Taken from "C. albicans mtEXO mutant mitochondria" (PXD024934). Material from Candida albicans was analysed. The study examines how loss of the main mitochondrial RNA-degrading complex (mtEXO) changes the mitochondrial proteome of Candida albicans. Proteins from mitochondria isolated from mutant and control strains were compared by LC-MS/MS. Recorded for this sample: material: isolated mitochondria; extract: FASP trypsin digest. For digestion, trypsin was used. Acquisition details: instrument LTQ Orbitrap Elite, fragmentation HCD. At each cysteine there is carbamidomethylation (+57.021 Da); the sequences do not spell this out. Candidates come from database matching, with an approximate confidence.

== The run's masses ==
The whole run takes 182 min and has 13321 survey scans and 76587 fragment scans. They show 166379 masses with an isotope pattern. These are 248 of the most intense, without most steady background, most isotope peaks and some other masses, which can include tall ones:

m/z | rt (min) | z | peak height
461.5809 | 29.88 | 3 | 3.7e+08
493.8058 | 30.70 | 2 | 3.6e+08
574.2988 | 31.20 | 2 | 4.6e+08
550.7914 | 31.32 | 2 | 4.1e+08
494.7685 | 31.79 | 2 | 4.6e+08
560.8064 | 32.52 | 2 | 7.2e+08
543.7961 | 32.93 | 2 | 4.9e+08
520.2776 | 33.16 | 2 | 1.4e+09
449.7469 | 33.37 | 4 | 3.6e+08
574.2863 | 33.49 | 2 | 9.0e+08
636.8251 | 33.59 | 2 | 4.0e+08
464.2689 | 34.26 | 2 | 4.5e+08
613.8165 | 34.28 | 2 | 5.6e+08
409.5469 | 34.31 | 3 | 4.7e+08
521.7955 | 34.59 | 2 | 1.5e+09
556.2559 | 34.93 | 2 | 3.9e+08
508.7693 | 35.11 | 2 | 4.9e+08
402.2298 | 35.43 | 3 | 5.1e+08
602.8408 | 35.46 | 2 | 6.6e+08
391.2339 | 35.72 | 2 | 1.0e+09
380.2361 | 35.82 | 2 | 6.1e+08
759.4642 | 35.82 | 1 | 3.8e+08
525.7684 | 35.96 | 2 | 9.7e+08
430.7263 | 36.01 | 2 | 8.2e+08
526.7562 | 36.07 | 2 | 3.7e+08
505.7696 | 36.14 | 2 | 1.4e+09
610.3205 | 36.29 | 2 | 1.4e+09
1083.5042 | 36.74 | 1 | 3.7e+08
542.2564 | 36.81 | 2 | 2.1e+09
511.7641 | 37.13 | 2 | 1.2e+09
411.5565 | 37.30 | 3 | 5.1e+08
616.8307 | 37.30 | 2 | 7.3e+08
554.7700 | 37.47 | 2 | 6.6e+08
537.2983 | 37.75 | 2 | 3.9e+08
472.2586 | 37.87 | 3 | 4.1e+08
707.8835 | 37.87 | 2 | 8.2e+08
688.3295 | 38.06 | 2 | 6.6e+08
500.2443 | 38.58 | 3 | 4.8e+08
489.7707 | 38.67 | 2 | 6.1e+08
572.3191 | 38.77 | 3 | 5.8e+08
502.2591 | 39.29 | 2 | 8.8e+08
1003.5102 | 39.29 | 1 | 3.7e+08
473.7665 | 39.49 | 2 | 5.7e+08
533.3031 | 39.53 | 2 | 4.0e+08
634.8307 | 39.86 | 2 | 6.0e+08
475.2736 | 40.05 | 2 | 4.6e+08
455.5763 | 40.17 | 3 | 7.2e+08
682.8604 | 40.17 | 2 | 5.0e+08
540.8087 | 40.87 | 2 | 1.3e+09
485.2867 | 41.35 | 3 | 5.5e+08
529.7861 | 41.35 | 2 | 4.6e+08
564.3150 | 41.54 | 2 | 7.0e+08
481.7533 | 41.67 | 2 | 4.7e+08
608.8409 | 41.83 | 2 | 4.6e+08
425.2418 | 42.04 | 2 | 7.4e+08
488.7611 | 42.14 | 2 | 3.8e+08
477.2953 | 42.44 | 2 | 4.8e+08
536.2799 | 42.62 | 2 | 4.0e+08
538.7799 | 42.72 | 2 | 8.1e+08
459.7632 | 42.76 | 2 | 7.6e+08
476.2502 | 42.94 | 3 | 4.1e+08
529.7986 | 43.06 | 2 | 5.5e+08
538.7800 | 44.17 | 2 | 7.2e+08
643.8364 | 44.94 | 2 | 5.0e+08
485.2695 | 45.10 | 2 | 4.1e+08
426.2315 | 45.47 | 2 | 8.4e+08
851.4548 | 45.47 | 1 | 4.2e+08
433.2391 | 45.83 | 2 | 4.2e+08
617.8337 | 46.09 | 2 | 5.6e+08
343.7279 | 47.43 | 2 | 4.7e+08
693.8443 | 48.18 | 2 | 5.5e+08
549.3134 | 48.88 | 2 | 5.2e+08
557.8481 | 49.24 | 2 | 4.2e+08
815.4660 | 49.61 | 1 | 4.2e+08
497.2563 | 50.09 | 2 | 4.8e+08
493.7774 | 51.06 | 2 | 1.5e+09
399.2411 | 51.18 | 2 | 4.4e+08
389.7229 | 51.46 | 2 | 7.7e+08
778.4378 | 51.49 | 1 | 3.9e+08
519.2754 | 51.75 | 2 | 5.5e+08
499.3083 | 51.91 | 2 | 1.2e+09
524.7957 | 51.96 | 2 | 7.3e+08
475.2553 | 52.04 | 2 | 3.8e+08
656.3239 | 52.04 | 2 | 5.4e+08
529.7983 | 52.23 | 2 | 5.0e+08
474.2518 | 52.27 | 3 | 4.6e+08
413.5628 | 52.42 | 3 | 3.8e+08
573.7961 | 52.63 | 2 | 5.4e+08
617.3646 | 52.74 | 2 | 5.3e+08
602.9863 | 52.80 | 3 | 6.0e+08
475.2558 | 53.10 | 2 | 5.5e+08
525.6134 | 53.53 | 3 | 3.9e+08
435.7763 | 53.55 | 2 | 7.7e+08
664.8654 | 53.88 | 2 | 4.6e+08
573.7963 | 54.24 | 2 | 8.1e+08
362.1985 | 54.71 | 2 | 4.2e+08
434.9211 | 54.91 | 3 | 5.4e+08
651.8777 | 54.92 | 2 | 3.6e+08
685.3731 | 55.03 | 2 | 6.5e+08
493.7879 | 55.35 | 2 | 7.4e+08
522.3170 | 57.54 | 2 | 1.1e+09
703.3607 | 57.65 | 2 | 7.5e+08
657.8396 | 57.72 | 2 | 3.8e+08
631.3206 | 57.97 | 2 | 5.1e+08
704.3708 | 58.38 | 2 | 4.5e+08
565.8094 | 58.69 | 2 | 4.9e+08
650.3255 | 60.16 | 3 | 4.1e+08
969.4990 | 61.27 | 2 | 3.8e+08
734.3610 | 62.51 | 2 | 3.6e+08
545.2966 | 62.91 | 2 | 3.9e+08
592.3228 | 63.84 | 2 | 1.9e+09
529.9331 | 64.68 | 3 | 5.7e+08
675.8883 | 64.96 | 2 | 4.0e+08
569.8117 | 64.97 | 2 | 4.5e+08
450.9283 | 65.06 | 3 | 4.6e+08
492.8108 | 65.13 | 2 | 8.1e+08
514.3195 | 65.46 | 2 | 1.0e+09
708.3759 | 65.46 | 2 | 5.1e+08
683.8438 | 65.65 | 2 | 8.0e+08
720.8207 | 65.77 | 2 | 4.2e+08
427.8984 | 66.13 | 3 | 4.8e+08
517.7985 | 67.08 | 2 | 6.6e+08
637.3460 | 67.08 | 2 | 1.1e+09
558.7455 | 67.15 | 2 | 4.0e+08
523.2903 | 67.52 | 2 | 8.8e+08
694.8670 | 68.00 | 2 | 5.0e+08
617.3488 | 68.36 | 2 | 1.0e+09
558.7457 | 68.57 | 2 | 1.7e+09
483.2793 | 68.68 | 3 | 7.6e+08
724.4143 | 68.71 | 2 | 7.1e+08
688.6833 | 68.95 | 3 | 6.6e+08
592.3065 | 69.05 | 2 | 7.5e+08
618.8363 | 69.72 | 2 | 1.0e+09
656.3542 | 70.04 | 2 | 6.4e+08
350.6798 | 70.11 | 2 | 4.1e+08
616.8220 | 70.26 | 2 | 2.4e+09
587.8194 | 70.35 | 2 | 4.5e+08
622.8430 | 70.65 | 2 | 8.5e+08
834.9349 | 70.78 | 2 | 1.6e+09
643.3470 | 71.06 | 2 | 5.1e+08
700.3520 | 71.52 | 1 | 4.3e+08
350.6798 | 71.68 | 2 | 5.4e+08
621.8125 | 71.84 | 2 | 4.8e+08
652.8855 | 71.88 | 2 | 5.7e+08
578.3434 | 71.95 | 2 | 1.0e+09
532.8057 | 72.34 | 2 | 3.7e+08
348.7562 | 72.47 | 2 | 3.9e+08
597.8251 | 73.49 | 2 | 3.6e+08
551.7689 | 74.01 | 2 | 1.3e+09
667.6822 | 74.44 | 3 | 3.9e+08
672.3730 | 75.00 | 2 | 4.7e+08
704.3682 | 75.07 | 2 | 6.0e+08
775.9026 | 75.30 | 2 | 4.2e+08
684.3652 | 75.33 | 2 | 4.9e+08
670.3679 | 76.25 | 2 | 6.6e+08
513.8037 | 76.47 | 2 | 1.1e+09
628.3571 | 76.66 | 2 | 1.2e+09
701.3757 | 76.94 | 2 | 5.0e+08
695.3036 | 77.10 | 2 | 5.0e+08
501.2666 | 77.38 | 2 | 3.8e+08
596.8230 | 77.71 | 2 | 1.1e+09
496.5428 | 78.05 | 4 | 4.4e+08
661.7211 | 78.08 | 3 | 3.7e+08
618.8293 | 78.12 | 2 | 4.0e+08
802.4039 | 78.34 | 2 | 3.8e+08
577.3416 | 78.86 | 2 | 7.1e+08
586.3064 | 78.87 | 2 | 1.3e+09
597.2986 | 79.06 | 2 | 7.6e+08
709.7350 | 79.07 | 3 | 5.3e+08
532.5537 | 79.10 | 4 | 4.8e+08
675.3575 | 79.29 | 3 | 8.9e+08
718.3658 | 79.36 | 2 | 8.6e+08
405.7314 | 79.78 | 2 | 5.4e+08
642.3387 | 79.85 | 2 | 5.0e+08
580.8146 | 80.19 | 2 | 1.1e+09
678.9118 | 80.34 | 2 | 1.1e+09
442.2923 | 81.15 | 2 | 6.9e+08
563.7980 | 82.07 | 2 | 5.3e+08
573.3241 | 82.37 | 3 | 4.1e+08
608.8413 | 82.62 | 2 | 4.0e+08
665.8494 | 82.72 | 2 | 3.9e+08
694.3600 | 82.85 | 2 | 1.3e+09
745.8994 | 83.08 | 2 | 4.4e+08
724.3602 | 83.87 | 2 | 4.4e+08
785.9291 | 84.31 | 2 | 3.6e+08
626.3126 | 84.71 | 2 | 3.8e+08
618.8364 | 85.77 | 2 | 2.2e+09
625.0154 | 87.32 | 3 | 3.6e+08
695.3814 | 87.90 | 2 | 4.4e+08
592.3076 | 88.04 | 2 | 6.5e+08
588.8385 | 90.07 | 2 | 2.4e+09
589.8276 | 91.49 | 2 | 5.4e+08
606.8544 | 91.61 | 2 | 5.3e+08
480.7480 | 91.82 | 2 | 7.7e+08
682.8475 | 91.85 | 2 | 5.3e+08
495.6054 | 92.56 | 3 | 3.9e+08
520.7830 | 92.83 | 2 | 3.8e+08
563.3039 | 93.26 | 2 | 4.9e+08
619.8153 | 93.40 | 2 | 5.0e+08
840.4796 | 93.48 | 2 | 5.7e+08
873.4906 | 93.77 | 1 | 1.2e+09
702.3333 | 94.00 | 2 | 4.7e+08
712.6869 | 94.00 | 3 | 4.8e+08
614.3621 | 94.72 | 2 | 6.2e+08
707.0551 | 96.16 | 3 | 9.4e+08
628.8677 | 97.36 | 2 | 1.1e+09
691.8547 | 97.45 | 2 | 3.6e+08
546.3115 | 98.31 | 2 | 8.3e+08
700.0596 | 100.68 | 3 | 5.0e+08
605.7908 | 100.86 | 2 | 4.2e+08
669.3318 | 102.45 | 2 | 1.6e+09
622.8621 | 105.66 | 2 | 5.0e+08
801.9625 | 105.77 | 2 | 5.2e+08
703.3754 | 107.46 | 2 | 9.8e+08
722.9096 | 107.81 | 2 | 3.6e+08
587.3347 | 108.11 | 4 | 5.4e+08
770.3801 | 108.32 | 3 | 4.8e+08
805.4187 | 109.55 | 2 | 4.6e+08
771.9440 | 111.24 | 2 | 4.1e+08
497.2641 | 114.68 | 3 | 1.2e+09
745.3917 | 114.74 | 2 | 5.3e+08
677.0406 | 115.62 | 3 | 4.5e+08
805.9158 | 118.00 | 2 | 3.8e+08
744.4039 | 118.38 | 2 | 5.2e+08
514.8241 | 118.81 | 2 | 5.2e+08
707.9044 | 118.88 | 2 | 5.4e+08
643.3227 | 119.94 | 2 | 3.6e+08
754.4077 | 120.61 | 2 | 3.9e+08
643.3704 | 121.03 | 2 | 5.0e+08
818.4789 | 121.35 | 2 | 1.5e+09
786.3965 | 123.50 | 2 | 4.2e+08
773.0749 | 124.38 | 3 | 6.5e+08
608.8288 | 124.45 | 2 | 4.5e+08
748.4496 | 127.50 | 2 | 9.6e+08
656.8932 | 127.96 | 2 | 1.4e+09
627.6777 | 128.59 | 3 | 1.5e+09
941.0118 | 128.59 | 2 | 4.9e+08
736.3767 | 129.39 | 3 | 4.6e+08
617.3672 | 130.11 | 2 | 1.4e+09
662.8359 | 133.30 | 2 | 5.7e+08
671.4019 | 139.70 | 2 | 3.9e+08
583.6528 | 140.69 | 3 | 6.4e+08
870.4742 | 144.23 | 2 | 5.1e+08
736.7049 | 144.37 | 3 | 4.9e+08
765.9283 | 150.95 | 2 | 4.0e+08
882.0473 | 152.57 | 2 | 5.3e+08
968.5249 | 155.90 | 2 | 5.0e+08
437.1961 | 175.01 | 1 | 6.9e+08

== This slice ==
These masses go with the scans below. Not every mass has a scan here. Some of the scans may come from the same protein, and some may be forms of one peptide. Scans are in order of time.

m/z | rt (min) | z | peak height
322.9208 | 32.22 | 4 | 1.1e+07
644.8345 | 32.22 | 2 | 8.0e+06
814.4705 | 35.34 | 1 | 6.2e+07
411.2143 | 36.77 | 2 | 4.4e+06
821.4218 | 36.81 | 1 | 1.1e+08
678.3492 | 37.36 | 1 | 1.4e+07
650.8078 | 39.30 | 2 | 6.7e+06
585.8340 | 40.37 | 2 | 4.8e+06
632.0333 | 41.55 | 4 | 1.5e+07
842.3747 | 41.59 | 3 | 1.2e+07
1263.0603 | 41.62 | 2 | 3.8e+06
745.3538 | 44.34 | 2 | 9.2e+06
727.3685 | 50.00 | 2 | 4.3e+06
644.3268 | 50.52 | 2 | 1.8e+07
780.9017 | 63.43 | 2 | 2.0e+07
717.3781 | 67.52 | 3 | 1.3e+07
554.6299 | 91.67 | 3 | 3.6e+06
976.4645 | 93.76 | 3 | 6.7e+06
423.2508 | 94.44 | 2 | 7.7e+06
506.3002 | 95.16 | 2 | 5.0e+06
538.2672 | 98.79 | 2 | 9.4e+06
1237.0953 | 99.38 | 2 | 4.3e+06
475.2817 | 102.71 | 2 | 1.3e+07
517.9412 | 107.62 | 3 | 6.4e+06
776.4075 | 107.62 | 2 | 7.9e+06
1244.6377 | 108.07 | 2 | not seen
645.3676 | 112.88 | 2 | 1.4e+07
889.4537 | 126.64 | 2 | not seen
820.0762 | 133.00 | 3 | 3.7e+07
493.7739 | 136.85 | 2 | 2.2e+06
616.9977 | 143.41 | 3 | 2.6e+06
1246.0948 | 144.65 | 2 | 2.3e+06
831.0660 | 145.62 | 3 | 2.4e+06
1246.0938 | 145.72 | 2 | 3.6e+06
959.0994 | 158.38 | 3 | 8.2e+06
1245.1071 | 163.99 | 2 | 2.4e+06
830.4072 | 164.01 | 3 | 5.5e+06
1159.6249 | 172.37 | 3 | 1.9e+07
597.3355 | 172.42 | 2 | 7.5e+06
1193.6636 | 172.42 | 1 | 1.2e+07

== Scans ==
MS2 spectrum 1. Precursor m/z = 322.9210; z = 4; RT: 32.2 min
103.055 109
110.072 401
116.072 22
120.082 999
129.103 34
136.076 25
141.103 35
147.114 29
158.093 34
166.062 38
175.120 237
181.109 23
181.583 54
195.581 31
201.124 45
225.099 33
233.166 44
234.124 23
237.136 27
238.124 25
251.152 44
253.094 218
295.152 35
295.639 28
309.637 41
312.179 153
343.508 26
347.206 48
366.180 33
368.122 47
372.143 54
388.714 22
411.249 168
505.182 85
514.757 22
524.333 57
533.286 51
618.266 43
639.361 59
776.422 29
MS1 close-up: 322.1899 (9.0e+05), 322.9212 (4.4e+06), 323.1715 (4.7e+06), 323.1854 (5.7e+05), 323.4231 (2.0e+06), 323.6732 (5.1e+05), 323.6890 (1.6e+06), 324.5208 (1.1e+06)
First choice: FLHDHDIVHR
Reliability: secure
From: non-specific serine/threonine protein kinase (PTK2, Q5A4M7)
Identified fragments: imm(H) at 110.07, imm(F) at 120.08, y(1)-NH3 at 158.09, y(1) at 175.12, internal HD-CO at 225.10, a(2) at 233.17, internal VH at 237.14, internal LH at 251.15, internal HD at 253.09, y(2)-NH3 at 295.15, y(2) at 312.18, y(8)³⁺ at 343.51, internal LHD at 366.18, internal DHD at 368.12, y(6)²⁺ at 388.71, y(3) at 411.25, internal HDHD at 505.18, y(8)²⁺ at 514.76, y(4) at 524.33, y(5) at 639.36, y(6) at 776.42

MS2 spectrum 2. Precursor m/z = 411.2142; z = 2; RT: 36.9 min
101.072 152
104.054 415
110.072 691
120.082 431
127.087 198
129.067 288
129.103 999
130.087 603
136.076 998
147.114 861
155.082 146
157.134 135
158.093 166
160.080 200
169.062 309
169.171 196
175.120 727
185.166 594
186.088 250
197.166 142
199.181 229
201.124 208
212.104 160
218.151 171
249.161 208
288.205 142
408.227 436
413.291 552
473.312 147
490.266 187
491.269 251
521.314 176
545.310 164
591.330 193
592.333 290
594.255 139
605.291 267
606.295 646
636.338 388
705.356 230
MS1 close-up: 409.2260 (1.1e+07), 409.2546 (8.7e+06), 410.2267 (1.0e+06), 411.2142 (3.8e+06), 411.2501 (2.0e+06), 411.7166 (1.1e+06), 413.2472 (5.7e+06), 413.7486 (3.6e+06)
First choice: GQDIGGFK
Reliability: secure
From: Phosphatidylserine decarboxylase proenzyme 1, mitochondrial (PSD1, Q5ABC5)
Identified fragments: imm(Q) at 101.07, imm(F) at 120.08, y(1)-H2O at 129.10, y(1)-NH3 at 130.09, y(1) at 147.11, a(2) at 158.09, b(2)-NH3 at 169.06, b(2) at 186.09, y(4) at 408.23, y(5) at 521.31, y(6) at 636.34

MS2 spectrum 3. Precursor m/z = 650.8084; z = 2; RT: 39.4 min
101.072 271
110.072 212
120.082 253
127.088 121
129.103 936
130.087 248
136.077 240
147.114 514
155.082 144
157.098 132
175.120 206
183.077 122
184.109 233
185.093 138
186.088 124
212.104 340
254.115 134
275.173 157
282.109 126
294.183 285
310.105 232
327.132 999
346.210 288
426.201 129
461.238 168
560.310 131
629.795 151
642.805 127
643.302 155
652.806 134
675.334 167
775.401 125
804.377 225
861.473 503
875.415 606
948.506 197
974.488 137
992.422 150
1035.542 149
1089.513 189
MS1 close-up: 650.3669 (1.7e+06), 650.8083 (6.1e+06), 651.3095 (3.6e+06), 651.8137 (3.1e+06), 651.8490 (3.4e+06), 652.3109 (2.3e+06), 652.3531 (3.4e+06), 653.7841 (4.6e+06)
First choice: unidentified

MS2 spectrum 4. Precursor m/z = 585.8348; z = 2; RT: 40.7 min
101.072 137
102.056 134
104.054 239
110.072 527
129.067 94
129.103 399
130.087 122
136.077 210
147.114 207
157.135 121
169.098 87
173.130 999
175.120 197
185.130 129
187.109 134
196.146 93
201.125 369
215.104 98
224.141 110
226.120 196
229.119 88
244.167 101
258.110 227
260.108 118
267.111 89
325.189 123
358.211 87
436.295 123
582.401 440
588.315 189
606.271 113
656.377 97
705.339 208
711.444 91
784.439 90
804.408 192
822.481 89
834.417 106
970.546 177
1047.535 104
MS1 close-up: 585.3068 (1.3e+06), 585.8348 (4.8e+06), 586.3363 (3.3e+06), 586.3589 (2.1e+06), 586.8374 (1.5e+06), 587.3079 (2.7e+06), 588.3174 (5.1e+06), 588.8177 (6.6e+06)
First choice: SIMQEPPIKK
Reliability: probable
From: Exonuclease family protein (FOB64_004757, A0A8H6BVE1)
Identified fragments: imm(Q) at 101.07, imm(E) at 102.06, imm(M) at 104.05, y(1)-H2O at 129.10, y(1)-NH3 at 130.09, y(1) at 147.11, a(2) at 173.13, b(2) at 201.13, internal PPIK at 436.30, y(5) at 582.40, y(6) at 711.44, y(7)-NH3 at 822.48, y(8) at 970.55

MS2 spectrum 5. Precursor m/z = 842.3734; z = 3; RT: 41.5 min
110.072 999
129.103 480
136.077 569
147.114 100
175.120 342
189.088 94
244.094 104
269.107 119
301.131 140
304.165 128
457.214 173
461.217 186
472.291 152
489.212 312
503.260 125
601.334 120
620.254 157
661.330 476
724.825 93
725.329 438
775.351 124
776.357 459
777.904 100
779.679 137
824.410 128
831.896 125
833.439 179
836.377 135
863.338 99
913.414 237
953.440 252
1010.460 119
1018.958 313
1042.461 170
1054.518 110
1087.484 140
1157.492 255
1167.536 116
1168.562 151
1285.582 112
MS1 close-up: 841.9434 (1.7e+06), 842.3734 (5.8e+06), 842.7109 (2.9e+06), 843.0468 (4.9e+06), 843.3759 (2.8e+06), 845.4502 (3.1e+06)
First choice: STYHMNELTYKDEHDGTAAGER
Reliability: secure
From: Phosphatidylserine decarboxylase proenzyme 1, mitochondrial (PSD1, Q5ABC5)
Identified fragments: imm(H) at 110.07, imm(Y) at 136.08, y(1) at 175.12, b(2) at 189.09, internal NE at 244.09, internal HM at 269.11, internal YH at 301.13, y(2) at 304.17, y(9)²⁺ at 457.21, a(4) at 461.22, b(4) at 489.21, y(5) at 503.26, b(5) at 620.25, y(7) at 661.33, y(13)²⁺ at 724.83, y(19)³⁺ at 725.33, y(14)²⁺ at 775.35, y(8) at 776.36, y(20)³⁺ at 779.68, y(15)²⁺ at 831.90, precursor-H2O³⁺ at 836.38, b(7) at 863.34, y(9) at 913.41, y(17)²⁺ at 953.44, y(18)²⁺ at 1018.96, y(10) at 1042.46, y(19)²⁺ at 1087.48, y(11) at 1157.49, y(12) at 1285.58

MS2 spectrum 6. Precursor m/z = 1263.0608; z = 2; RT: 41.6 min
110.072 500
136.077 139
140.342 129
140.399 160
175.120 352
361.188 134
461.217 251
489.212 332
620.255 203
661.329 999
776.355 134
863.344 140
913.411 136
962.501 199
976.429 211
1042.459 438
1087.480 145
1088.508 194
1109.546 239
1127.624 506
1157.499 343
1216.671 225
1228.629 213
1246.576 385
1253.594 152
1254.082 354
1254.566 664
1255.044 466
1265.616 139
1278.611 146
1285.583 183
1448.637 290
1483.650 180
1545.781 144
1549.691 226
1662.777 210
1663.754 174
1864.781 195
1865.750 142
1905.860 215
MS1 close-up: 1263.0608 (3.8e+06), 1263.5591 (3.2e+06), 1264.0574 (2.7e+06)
Same neutral mass as scan 5, in a different charge state and at about the same time. Shared peaks include that scan's y(1), y(7), y(8), y(9), y(10), y(11), y(12) and y(19)²⁺.
First choice: STYHMNELTYKDEHDGTAAGER
Reliability: secure
From: Phosphatidylserine decarboxylase proenzyme 1, mitochondrial (PSD1, Q5ABC5)
Identified fragments: imm(H) at 110.07, imm(Y) at 136.08, y(1) at 175.12, y(3) at 361.19, a(4) at 461.22, b(4) at 489.21, b(5) at 620.26, y(7) at 661.33, y(8) at 776.36, b(7) at 863.34, y(9) at 913.41, b(8) at 976.43, y(10) at 1042.46, y(19)²⁺ at 1087.48, y(11) at 1157.50, y(12) at 1285.58, y(13) at 1448.64, b(12) at 1483.65, y(14) at 1549.69, y(15) at 1662.78, b(15) at 1864.78, y(17) at 1905.86

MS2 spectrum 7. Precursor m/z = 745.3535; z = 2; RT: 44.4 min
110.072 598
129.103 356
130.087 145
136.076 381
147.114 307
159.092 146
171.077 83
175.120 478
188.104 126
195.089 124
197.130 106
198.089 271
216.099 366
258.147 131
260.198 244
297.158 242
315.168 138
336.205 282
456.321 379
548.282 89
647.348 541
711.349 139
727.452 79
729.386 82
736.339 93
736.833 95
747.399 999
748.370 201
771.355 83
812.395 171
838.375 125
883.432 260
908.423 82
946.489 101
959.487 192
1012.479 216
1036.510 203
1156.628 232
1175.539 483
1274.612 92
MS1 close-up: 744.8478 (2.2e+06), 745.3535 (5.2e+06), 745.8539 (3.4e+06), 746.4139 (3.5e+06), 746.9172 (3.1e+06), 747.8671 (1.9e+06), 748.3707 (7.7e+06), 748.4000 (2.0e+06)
First choice: NTVYEATYTNASR
Reliability: secure
From: Phosphatidylserine decarboxylase proenzyme 1, mitochondrial (PSD1, Q5ABC5)
Identified fragments: imm(Y) at 136.08, y(1) at 175.12, a(2) at 188.10, b(2)-H2O at 198.09, b(2) at 216.10, b(3)-H2O at 297.16, b(3) at 315.17, y(5) at 548.28, y(6) at 711.35, y(7) at 812.40, y(8) at 883.43, y(9) at 1012.48, y(10) at 1175.54, y(11) at 1274.61

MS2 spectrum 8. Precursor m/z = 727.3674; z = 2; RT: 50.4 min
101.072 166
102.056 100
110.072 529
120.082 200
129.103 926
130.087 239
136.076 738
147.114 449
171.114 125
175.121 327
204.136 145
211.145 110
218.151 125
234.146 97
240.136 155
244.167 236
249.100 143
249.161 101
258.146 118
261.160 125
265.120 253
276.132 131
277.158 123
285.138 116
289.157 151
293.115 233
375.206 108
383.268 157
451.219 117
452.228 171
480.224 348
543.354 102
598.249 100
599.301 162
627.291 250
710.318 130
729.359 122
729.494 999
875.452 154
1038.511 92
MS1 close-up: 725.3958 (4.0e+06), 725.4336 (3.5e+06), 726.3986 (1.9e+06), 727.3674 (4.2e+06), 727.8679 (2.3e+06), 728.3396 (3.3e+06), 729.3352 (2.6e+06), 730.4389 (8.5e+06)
First choice: IGGSTYSIENTSPK
Reliability: favoured
From: Probable kinetochore protein SPC25 (SPC25, Q59PT6), if the peptide is right
Identified fragments: imm(E) at 102.06, y(1)-H2O at 129.10, y(1)-NH3 at 130.09, imm(Y) at 136.08, y(1) at 147.11, b(2) at 171.11, y(2) at 244.17, y(8) at 875.45, y(9) at 1038.51

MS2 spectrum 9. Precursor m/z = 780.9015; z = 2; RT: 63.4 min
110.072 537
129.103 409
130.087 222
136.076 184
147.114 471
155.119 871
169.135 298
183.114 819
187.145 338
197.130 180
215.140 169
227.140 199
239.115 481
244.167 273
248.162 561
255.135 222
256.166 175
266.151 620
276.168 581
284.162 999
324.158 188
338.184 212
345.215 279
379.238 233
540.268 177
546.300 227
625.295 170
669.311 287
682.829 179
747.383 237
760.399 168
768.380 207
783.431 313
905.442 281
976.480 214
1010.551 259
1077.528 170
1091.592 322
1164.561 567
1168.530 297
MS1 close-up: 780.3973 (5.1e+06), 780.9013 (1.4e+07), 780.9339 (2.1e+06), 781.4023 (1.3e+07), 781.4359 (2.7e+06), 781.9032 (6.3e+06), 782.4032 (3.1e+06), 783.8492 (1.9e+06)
First choice: AETFTHLQQLDTR isolated at M+1
Reliability: outside chance
From: non-specific serine/threonine protein kinase (PTK2, Q5A4M7), if the peptide is right
Identified fragments: imm(H) at 110.07, y(2) at 276.17, b(6)-H2O at 669.31, y(6) at 760.40, y(8) at 1010.55

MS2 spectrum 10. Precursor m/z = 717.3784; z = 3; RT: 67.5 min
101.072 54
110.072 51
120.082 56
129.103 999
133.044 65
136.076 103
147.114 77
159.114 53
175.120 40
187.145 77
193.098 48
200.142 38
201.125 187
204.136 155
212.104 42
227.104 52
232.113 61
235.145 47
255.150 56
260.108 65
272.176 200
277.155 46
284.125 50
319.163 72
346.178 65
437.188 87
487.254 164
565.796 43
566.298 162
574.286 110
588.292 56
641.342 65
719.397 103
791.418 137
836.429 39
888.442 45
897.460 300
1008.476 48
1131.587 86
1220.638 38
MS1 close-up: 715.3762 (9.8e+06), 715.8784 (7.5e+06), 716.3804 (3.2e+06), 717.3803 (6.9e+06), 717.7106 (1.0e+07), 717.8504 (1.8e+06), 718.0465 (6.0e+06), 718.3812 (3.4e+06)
First choice: DIKPDARPIADGDLVSPADGK
Reliability: probable
From: Phosphatidylserine decarboxylase proenzyme 1, mitochondrial (PSD1, Q5ABC5)
Identified fragments: y(1)-H2O at 129.10, y(1) at 147.11, a(2) at 201.13, y(2) at 204.14, internal PDA at 284.13, y(3) at 319.16, y(5) at 487.25, y(6) at 574.29, y(19)³⁺ at 641.34, y(16)²⁺ at 791.42, y(18)²⁺ at 897.46

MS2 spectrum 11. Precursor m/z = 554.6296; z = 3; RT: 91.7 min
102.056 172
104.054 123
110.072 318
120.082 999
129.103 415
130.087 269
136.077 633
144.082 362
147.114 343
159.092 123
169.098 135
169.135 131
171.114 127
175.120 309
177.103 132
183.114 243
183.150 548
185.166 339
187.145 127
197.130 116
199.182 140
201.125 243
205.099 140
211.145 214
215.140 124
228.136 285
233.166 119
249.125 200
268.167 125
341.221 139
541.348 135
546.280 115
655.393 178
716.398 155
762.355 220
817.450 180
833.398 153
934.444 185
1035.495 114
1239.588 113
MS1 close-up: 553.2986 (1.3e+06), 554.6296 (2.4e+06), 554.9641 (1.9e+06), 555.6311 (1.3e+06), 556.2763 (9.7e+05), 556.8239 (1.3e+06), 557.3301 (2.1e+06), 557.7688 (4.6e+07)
First choice: LVPLGFTTASEFHSR
Reliability: secure
From: DNA repair protein RAD51 homolog (RAD51, Q59UY8)
Identified fragments: imm(E) at 102.06, imm(H) at 110.07, imm(F) at 120.08, y(1) at 175.12, a(2) at 185.17, internal PLG at 268.17, y(4) at 546.28, y(6) at 762.36, y(7) at 833.40, y(8) at 934.44, y(9) at 1035.50, y(11) at 1239.59

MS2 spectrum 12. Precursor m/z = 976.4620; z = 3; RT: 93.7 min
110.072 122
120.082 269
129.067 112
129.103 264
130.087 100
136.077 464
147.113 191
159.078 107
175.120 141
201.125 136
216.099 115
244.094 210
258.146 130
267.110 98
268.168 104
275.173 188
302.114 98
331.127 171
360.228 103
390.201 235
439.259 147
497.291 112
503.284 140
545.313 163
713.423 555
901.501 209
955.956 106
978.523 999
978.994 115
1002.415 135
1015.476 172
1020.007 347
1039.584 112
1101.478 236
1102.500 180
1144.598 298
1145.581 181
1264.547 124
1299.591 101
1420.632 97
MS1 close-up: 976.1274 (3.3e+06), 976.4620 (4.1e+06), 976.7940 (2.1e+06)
First choice: TNDIYEHEVYSSASSVNESTPLLDQK isolated at M+1
Reliability: probable
Also possible: TNDIYEHEVYSSASSVN[Deamidated]ESTPLLDQK, outside chance
From: Phosphatidylserine decarboxylase proenzyme 1, mitochondrial (PSD1, Q5ABC5)
Identified fragments under the best match: imm(H) at 110.07, y(1)-H2O at 129.10, y(1)-NH3 at 130.09, imm(Y) at 136.08, y(1) at 147.11, internal SA at 159.08, b(2) at 216.10, internal NE at 244.09, y(2)-NH3 at 258.15, internal EH at 267.11, y(2) at 275.17, b(3) at 331.13, y(3) at 390.20, internal PLLD at 439.26, y(4) at 503.28, y(6) at 713.42, y(8) at 901.50, b(8) at 1002.42, b(9) at 1101.48, y(10) at 1144.60, b(10) at 1264.55

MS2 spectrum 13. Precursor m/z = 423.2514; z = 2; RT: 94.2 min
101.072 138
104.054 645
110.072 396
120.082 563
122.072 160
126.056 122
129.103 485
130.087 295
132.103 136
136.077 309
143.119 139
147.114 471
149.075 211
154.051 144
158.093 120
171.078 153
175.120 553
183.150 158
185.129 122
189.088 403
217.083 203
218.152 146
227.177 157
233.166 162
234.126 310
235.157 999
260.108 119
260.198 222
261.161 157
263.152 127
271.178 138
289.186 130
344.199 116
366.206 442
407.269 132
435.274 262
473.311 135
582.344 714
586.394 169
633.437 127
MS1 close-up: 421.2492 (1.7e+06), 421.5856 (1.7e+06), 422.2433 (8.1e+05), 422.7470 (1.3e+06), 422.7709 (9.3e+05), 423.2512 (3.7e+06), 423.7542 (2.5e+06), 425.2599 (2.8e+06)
First choice: MQLALAAK
Reliability: secure
From: ATP synthase subunit 9, mitochondrial (ATP9, Q9B8D5)
Identified fragments: imm(Q) at 101.07, imm(M) at 104.05, y(1)-H2O at 129.10, y(1)-NH3 at 130.09, y(1) at 147.11, y(2) at 218.15, b(2) at 260.11, y(3)-H2O at 271.18, y(3) at 289.19, y(5) at 473.31, y(6) at 586.39

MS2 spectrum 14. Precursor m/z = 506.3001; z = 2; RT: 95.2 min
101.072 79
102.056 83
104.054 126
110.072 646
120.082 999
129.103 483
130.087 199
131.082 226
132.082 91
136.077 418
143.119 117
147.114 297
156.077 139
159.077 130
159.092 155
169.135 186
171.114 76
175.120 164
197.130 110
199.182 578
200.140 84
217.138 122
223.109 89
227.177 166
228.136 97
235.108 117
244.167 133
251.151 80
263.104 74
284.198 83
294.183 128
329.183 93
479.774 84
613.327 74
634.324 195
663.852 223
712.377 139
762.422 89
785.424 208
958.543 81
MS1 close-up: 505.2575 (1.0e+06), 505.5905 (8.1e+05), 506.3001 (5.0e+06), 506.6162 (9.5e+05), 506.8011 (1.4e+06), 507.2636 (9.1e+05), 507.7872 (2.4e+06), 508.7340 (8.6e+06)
First choice: LILNTYFK
Reliability: favoured
Also possible: IILNTFYK, outside chance
From: Exocyst complex protein EXO70 (EXO70, Q5AH25), if the peptide is right
Identified fragments under the best match: imm(F) at 120.08, y(1)-H2O at 129.10, y(1)-NH3 at 130.09, imm(Y) at 136.08, y(1) at 147.11, a(2) at 199.18, b(2) at 227.18, y(2) at 294.18, internal LNT at 329.18, y(6) at 785.42

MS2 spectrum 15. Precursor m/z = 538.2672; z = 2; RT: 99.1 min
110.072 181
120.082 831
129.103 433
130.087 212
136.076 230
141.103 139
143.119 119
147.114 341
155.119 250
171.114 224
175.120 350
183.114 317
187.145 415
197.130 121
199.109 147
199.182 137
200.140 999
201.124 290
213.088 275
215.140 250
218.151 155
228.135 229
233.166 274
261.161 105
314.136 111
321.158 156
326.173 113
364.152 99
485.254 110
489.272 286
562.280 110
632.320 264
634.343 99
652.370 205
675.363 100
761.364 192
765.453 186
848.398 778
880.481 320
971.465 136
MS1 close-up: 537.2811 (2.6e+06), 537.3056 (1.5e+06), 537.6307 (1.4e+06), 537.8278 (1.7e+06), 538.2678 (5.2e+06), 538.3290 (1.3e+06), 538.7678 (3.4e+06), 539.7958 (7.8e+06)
First choice: NLSEFFYR
Reliability: secure
From: Phosphatidylserine decarboxylase proenzyme 1, mitochondrial (PSD1, Q5ABC5)
Identified fragments: imm(F) at 120.08, imm(Y) at 136.08, y(1) at 175.12, internal LS-H2O at 183.11, a(2) at 200.14, internal LS at 201.12, b(2) at 228.14, y(2)-NH3 at 321.16, internal SEF at 364.15, y(3) at 485.25, y(4) at 632.32, y(5) at 761.36, y(6) at 848.40

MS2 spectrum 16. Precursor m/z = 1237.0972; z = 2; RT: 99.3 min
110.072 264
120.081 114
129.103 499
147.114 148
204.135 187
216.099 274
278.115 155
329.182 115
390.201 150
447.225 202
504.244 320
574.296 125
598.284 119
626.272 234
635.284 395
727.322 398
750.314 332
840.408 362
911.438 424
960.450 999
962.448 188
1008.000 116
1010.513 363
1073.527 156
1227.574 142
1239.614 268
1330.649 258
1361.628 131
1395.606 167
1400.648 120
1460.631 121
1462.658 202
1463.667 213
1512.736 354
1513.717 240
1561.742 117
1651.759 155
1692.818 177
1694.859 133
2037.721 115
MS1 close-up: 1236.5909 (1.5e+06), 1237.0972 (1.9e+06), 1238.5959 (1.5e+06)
First choice: SQLCHTLAVTCQLPIDMGGGEGK isolated at M+1
Reliability: secure
From: DNA repair protein RAD51 homolog (RAD51, Q59UY8)
Identified fragments: imm(H) at 110.07, y(1)-H2O at 129.10, y(1) at 147.11, y(2) at 204.14, b(2) at 216.10, b(3) at 329.18, y(4) at 390.20, y(5) at 447.23, y(6) at 504.24, b(5) at 626.27, y(7) at 635.28, b(6) at 727.32, y(8) at 750.31, b(7) at 840.41, b(8) at 911.44, y(10) at 960.45, b(9) at 1010.51, y(11) at 1073.53, y(13) at 1361.63, y(14) at 1462.66, y(14) iso1 at 1463.67, b(13) at 1512.74, y(15) at 1561.74

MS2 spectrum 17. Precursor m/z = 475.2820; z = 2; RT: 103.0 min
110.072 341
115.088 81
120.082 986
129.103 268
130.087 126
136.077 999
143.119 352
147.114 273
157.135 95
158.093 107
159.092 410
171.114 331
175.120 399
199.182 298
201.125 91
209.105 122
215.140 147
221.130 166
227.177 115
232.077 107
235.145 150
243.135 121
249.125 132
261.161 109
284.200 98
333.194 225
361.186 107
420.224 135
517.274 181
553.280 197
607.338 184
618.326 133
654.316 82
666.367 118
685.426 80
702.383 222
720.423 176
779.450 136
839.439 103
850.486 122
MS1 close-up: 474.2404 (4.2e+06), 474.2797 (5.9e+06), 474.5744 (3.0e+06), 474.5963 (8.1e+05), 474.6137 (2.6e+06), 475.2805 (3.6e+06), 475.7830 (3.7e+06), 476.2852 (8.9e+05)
First choice: VALLGYWK
Reliability: secure
From: Phosphatidylserine decarboxylase proenzyme 1, mitochondrial (PSD1, Q5ABC5)
Identified fragments: y(1)-H2O at 129.10, y(1)-NH3 at 130.09, imm(Y) at 136.08, a(2) at 143.12, y(1) at 147.11, imm(W) at 159.09, b(2) at 171.11, b(3) at 284.20, y(2) at 333.19, y(4) at 553.28, y(5) at 666.37, y(6) at 779.45, y(7) at 850.49

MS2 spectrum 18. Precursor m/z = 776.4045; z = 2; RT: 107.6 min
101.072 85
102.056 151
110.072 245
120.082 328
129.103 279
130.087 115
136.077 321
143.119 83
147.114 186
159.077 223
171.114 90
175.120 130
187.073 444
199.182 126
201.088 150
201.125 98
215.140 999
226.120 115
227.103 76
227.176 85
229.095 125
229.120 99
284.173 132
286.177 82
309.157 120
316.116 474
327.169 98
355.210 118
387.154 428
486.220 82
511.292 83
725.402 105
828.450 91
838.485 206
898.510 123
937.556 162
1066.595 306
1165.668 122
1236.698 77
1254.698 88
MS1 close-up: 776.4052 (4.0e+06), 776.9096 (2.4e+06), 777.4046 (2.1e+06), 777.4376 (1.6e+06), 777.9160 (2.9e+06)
First choice: DAEAVEVLQEIAHK
Reliability: probable
From: Major facilitator superfamily (MFS) profile domain-containing protein (CAALFM_C701510WA, Q5AGW0)
Identified fragments: imm(Q) at 101.07, imm(E) at 102.06, imm(H) at 110.07, y(1)-H2O at 129.10, y(1)-NH3 at 130.09, internal AV-CO at 143.12, y(1) at 147.11, a(2) at 159.08, internal AV at 171.11, b(2) at 187.07, internal AE at 201.09, internal VE-CO at 201.13, internal VE at 229.12, y(2) at 284.17, b(3) at 316.12, y(3) at 355.21, b(4) at 387.15, b(5) at 486.22, y(6) at 725.40, y(7) at 838.49, y(8) at 937.56, y(9) at 1066.60, y(10) at 1165.67, y(11) at 1236.70

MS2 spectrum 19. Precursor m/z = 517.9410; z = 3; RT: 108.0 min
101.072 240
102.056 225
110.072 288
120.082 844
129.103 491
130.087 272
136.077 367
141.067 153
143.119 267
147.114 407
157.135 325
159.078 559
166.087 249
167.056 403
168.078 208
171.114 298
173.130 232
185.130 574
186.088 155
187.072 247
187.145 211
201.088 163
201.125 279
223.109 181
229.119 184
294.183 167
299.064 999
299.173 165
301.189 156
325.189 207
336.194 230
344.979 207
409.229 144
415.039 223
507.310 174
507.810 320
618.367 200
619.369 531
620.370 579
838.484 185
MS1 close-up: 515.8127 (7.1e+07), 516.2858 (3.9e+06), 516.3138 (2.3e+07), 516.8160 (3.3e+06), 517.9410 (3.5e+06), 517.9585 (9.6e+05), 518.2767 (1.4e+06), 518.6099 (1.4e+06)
The same neutral mass as scan 18, at another charge and at about the same time. Recurring here: that scan's b(2), y(1) and y(7).
First choice: DAEAVEVLQEIAHK
Reliability: probable
From: Major facilitator superfamily (MFS) profile domain-containing protein (CAALFM_C701510WA, Q5AGW0)
Identified fragments: imm(Q) at 101.07, imm(E) at 102.06, imm(H) at 110.07, y(1)-H2O at 129.10, y(1)-NH3 at 130.09, y(1) at 147.11, a(2) at 159.08, b(2) at 187.07, y(5)²⁺ at 299.17, y(7) at 838.48

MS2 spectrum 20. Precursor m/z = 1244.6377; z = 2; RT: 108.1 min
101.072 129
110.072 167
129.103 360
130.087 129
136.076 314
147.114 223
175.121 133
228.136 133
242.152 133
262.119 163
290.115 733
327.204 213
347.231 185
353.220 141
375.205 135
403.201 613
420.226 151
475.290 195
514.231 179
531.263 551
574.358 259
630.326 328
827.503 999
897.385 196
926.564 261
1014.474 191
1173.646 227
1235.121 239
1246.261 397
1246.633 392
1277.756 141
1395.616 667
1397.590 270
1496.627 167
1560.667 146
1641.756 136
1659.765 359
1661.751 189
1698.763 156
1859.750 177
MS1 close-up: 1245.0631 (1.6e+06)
First choice: unassigned
Part of the spectrum fits: ENTEGEYSGIEHTIVPGVVQSIK/2 at m/z 1243.63, with y(1) at 147.11, y(3) at 347.23, y(4) at 475.29, y(5) at 574.36, y(8) at 827.50, y(9) at 926.56, y(12) at 1277.76

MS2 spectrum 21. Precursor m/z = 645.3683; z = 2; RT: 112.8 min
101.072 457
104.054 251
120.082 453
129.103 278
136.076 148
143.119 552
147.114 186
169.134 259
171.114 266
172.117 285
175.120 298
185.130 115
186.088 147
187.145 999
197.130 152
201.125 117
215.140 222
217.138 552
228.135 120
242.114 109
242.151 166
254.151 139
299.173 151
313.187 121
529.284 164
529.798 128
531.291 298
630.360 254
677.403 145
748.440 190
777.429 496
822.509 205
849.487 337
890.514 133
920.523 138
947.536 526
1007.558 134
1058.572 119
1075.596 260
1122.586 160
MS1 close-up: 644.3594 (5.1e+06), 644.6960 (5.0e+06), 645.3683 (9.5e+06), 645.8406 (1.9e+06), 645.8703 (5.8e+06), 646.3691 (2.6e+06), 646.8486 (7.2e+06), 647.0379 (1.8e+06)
First choice: TLQGLFVLNER
Reliability: secure
From: Phosphatidylserine decarboxylase proenzyme 1, mitochondrial (PSD1, Q5ABC5)
Identified fragments: imm(Q) at 101.07, imm(F) at 120.08, internal GL-CO at 143.12, internal GL at 171.11, y(1) at 175.12, internal QG at 186.09, a(2) at 187.15, b(2)-H2O at 197.13, b(2) at 215.14, internal LN at 228.14, internal LQ at 242.15, internal LQG at 299.17, y(4) at 531.29, y(5) at 630.36, y(6) at 777.43, y(7) at 890.51, y(8) at 947.54, y(9)-NH3 at 1058.57, y(9) at 1075.60

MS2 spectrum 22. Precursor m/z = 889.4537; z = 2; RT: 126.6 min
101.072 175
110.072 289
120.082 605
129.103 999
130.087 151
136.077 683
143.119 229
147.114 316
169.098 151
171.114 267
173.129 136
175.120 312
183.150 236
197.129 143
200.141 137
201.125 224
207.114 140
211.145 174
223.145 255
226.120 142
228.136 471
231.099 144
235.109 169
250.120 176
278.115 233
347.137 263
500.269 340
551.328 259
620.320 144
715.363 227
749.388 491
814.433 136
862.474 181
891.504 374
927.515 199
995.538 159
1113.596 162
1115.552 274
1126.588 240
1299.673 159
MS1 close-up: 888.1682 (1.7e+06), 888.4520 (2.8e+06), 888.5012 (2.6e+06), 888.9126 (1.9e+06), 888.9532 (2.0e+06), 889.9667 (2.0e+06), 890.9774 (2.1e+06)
First choice: NYSIGQWLVSQPPMR isolated at M+2
Reliability: probable
Also possible: NYSIGQ[Deamidated]WLVSQPPMR isolated at M+1, outside chance
From: Exocyst complex protein EXO70 (EXO70, Q5AH25)
Identified fragments under the best match: imm(Q) at 101.07, imm(Y) at 136.08, y(1) at 175.12, a(2) at 250.12, b(2) at 278.12, b(3)-H2O at 347.14, y(4) at 500.27, y(6) at 715.36, y(7) at 814.43, y(8) at 927.52, y(9) at 1113.60

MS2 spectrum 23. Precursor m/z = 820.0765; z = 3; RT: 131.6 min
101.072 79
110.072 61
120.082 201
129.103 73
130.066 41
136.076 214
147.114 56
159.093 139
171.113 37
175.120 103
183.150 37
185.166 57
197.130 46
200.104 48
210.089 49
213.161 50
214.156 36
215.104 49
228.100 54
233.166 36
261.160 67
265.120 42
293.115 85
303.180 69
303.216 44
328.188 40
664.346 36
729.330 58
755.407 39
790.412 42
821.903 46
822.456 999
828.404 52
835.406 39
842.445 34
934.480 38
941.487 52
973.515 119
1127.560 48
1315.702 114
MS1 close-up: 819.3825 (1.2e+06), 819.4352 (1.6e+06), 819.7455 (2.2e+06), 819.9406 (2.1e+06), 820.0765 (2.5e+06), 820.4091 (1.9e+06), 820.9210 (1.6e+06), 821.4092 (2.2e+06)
First choice: no confident match

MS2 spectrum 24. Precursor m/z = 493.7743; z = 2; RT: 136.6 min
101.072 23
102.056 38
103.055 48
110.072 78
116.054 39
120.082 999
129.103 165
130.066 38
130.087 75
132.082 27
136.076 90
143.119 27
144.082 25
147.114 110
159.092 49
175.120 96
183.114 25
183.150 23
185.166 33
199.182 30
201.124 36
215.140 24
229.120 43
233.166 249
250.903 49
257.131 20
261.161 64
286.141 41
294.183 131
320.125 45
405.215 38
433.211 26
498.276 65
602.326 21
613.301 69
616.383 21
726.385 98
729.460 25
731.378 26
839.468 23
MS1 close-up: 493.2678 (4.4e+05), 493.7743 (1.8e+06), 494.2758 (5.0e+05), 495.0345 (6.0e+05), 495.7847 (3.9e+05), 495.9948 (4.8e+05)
First choice: FLIDGFFK
Reliability: secure
From: Acyl-coenzyme A oxidase (POX1, A0A1D8PQ67)
Identified fragments: imm(F) at 120.08, y(1)-H2O at 129.10, y(1)-NH3 at 130.09, y(1) at 147.11, internal ID-CO at 201.12, internal ID at 229.12, a(2) at 233.17, b(2) at 261.16, internal IDG at 286.14, y(2) at 294.18, internal DGF at 320.13, internal IDGF at 433.21, y(4) at 498.28, y(5) at 613.30, y(6) at 726.39, y(7) at 839.47

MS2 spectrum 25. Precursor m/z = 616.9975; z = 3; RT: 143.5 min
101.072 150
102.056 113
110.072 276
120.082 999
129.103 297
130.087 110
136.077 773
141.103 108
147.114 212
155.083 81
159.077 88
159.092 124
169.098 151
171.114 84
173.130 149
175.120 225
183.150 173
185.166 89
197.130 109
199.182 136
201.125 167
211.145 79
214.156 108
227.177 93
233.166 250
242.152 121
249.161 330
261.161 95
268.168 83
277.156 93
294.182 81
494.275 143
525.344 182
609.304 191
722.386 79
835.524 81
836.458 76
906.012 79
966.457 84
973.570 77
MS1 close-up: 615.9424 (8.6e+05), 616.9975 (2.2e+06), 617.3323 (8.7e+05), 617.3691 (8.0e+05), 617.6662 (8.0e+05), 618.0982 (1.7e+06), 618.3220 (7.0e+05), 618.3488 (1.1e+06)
First choice: LFLDDWSHASYIIIR
Reliability: uncertain
Also possible: SLGVDAM[Oxidation]SVDDLKKLNK, outside chance
From: Exocyst complex protein EXO70 (EXO70, Q5AH25), if the peptide is right
Identified fragments under the best match: imm(H) at 110.07, imm(F) at 120.08, imm(Y) at 136.08, imm(W) at 159.09, y(1) at 175.12, a(2) at 233.17, b(2) at 261.16

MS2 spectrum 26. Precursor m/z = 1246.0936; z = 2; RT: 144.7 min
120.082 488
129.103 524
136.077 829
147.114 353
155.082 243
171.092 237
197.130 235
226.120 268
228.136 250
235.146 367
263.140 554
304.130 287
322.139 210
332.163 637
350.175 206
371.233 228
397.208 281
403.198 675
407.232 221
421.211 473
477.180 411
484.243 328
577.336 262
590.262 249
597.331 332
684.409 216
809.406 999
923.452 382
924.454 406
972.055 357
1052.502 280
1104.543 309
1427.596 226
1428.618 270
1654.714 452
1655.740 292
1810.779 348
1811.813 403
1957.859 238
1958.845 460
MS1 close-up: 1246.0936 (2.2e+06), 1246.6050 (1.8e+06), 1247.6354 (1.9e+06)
First choice: VYSAIFGVNLDEMENPDLSSYK
Reliability: secure
From: Phosphatidylserine decarboxylase proenzyme 1, mitochondrial (PSD1, Q5ABC5)
Identified fragments: imm(F) at 120.08, y(1)-H2O at 129.10, imm(Y) at 136.08, y(1) at 147.11, internal NL at 228.14, a(2) at 235.15, b(2) at 263.14, internal YSA-H2O at 304.13, internal YSA at 322.14, b(3)-H2O at 332.16, b(3) at 350.18, y(3) at 397.21, b(4)-H2O at 403.20, b(4) at 421.21, y(4) at 484.24, y(5) at 597.33, y(7) at 809.41, y(8) at 923.45, y(8) iso1 at 924.45, y(9) at 1052.50, y(12) at 1427.60, y(14) at 1654.71, y(17) at 1957.86

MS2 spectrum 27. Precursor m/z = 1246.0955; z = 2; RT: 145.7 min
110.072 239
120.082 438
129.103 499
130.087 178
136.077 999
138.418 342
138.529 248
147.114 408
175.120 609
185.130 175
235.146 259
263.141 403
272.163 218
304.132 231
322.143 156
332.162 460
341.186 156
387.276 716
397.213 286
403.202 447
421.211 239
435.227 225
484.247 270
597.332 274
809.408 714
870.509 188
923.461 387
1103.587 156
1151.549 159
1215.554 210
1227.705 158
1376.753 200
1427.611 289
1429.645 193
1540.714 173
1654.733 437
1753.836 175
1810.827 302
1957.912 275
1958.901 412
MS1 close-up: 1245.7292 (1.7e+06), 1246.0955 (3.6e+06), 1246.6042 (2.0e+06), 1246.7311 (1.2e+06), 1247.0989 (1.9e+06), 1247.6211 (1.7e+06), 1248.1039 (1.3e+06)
Same precursor as scan 26. Shared peaks include that scan's y(1), y(3), y(4), y(5), y(7), y(8), y(12) and y(14).
First choice: VYSAIFGVNLDEMENPDLSSYK
Reliability: secure
From: Phosphatidylserine decarboxylase proenzyme 1, mitochondrial (PSD1, Q5ABC5)
Identified fragments: imm(F) at 120.08, y(1)-H2O at 129.10, y(1)-NH3 at 130.09, imm(Y) at 136.08, y(1) at 147.11, internal AI at 185.13, a(2) at 235.15, b(2) at 263.14, internal SAI at 272.16, internal YSA-H2O at 304.13, internal YSA at 322.14, b(3)-H2O at 332.16, y(3) at 397.21, b(4)-H2O at 403.20, b(4) at 421.21, internal YSAI at 435.23, y(4) at 484.25, y(5) at 597.33, y(7) at 809.41, y(8) at 923.46, y(12) at 1427.61, y(13) at 1540.71, y(14) at 1654.73, y(15) at 1753.84, y(16) at 1810.83, y(17) at 1957.91, y(17) iso1 at 1958.90

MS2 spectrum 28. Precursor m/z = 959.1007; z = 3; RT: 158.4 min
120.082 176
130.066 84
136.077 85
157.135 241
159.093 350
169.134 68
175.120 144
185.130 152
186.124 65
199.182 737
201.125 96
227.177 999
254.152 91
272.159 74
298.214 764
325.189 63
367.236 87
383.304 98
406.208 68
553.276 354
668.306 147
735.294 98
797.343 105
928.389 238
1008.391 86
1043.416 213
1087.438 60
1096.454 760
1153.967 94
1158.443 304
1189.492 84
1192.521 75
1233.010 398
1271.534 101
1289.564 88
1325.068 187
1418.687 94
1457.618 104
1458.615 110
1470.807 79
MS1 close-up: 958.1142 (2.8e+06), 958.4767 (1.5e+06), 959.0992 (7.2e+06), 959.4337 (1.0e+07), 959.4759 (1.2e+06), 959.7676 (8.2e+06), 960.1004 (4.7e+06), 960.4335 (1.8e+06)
First choice: unidentified

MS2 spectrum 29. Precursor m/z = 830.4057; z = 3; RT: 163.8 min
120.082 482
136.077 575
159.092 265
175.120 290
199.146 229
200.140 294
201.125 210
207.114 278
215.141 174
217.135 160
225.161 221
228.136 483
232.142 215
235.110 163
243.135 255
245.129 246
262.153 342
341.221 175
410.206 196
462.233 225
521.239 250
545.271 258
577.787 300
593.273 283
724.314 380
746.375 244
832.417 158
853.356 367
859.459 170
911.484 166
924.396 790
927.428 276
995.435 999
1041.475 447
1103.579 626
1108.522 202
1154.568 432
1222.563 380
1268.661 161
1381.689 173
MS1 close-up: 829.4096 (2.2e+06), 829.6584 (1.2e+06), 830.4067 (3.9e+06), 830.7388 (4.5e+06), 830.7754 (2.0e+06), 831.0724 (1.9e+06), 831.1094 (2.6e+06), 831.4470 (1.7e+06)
First choice: AYNAEHQLNLLNIAAEMMAESR
Reliability: secure
From: DNA repair protein RAD51 homolog (RAD51, Q59UY8)
Identified fragments: imm(Y) at 136.08, y(1) at 175.12, internal LN-CO at 200.14, a(2) at 207.11, internal LN at 228.14, b(2) at 235.11, y(2)-NH3 at 245.13, y(2) at 262.15, internal LNL at 341.22, y(4) at 462.23, b(9)²⁺ at 521.24, b(10)²⁺ at 577.79, y(5) at 593.27, y(6) at 724.31, y(7) at 853.36, y(8) at 924.40, b(8) at 927.43, y(9) at 995.44, b(9) at 1041.48, y(10) at 1108.52, b(10) at 1154.57, y(11) at 1222.56, b(12) at 1381.69

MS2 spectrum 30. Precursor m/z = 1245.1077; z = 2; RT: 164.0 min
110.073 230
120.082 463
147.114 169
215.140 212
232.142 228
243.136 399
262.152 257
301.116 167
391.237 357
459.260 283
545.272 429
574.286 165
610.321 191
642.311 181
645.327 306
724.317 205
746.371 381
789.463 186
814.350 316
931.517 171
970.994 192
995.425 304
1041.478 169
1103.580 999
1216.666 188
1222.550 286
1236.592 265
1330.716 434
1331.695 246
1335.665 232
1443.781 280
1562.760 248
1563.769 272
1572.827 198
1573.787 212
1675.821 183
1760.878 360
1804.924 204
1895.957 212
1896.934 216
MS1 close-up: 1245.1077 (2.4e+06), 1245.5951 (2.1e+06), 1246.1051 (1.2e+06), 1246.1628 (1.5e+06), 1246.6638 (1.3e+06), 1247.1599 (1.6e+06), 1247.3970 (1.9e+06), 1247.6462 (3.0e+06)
The same neutral mass as scan 29, at another charge and at about the same time. The peaks in common include that scan's b(9), y(2), y(6), y(9) and y(11).
First choice: AYNAEHQLNLLNIAAEMMAESR
Reliability: probable
From: DNA repair protein RAD51 homolog (RAD51, Q59UY8)
Identified fragments: imm(H) at 110.07, y(2) at 262.15, y(6) at 724.32, b(7) at 814.35, y(17)²⁺ at 970.99, y(9) at 995.43, b(9) at 1041.48, y(11) at 1222.55, precursor-NH3²⁺ at 1236.59, y(12) at 1335.67, y(14) at 1562.76, y(14) iso1 at 1563.77, y(15) at 1675.82, b(17) at 1896.93

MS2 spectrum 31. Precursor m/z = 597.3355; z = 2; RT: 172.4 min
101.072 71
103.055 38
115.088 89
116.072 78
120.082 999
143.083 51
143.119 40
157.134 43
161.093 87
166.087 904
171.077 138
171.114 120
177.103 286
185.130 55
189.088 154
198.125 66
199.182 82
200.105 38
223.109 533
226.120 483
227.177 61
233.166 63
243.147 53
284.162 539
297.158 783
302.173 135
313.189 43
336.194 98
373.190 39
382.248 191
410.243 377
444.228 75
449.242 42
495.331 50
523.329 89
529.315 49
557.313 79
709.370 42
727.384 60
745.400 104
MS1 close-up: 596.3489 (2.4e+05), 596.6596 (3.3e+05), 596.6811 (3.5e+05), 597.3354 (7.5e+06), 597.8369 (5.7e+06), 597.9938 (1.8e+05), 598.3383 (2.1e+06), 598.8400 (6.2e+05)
First choice: STLFPQAILGF
Reliability: secure
From: ATP synthase subunit 9, mitochondrial (ATP9, Q9B8D5)
Identified fragments: imm(Q) at 101.07, imm(F) at 120.08, internal LG-CO at 143.12, internal AI-CO at 157.13, a(2) at 161.09, y(1) at 166.09, b(2)-H2O at 171.08, internal LG at 171.11, internal AI at 185.13, b(2) at 189.09, internal PQ-CO at 198.13, internal IL-CO at 199.18, internal QA at 200.11, y(2) at 223.11, internal PQ at 226.12, internal IL at 227.18, b(3)-H2O at 284.16, internal PQA at 297.16, b(3) at 302.17, internal QAI at 313.19, y(3) at 336.19, internal FPQ at 373.19, internal PQAI at 410.24, internal FPQA at 444.23, b(4) at 449.24, internal PQAIL at 523.33, b(7)-H2O at 727.38, b(7) at 745.40

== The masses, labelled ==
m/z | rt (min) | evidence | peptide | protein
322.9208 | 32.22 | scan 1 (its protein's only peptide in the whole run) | FLHDHDIVHR | PTK2 (rests on one peptide)
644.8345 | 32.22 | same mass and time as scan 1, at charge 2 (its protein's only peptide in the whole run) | FLHDHDIVHR | PTK2 (rests on one peptide)
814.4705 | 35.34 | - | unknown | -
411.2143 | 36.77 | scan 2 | GQDIGGFK | PSD1
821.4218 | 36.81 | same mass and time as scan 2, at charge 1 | GQDIGGFK | PSD1
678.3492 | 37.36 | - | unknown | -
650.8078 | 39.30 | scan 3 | unknown | -
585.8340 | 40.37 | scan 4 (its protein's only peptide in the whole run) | SIMQEPPIKK | Exonuclease family protein (A0A8H6BVE1) (rests on one peptide)
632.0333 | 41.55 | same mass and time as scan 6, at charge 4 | STYHMNELTYKDEHDGTAAGER | PSD1
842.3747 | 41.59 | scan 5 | STYHMNELTYKDEHDGTAAGER | PSD1
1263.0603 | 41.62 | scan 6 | STYHMNELTYKDEHDGTAAGER | PSD1
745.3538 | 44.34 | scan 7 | NTVYEATYTNASR | PSD1
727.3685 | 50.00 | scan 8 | IGGSTYSIENTSPK (uncertain) | SPC25, if the peptide is right
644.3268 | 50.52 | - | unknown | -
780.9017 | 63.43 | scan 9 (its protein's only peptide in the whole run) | AETFTHLQQLDTR isolated at M+1 (only a guess) | PTK2, if the peptide is right (rests on one peptide)
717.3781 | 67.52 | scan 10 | DIKPDARPIADGDLVSPADGK | PSD1
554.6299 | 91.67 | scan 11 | LVPLGFTTASEFHSR | RAD51
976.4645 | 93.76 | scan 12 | TNDIYEHEVYSSASSVNESTPLLDQK isolated at M+1 | PSD1
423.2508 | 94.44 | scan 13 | MQLALAAK | ATP9
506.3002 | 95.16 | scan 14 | LILNTYFK (uncertain) | EXO70, if the peptide is right
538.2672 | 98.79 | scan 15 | NLSEFFYR | PSD1
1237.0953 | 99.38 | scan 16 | SQLCHTLAVTCQLPIDMGGGEGK isolated at M+1 | RAD51
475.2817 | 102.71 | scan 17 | VALLGYWK | PSD1
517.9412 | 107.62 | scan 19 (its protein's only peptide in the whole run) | DAEAVEVLQEIAHK | Major facilitator superfamily (MFS) profile domain-containing protein (Q5AGW0) (rests on one peptide)
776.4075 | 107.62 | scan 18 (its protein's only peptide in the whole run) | DAEAVEVLQEIAHK | Major facilitator superfamily (MFS) profile domain-containing protein (Q5AGW0) (rests on one peptide)
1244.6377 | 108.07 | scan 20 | unknown | -
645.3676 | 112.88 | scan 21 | TLQGLFVLNER | PSD1
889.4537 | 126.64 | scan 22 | NYSIGQWLVSQPPMR isolated at M+2 | EXO70
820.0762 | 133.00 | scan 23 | unknown | -
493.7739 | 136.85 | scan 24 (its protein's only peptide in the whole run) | FLIDGFFK | POX1 (rests on one peptide)
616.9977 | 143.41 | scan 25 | LFLDDWSHASYIIIR (only a guess) | EXO70, if the peptide is right
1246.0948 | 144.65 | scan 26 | VYSAIFGVNLDEMENPDLSSYK | PSD1
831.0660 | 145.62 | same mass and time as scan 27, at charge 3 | VYSAIFGVNLDEMENPDLSSYK | PSD1
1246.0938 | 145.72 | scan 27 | VYSAIFGVNLDEMENPDLSSYK | PSD1
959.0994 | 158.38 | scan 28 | unknown | -
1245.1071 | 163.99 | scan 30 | AYNAEHQLNLLNIAAEMMAESR | RAD51
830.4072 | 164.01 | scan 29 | AYNAEHQLNLLNIAAEMMAESR | RAD51
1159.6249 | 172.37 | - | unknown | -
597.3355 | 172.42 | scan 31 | STLFPQAILGF | ATP9
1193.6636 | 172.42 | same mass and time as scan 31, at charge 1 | STLFPQAILGF | ATP9

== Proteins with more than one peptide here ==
- Scans 2, 5, 6, 7, 10, 12, 15, 17, 21, 26 and 27: 9 peptides of Phosphatidylserine decarboxylase proenzyme 1, mitochondrial (PSD1, Q5ABC5). These scans cover residues 212-262, 340-361, 430-448, 475-500, 526-538 and 548-555 of its 590 residues.
- Scans 11, 16, 29 and 30: 3 peptides of DNA repair protein RAD51 homolog (RAD51, Q59UY8). These scans cover residues 98-112, 151-173 and 211-232 of its 361 residues.
- Scans 13 and 31: 2 peptides of ATP synthase subunit 9, mitochondrial (ATP9, Q9B8D5). These scans cover residues 1-8 and 45-55 of its 76 residues.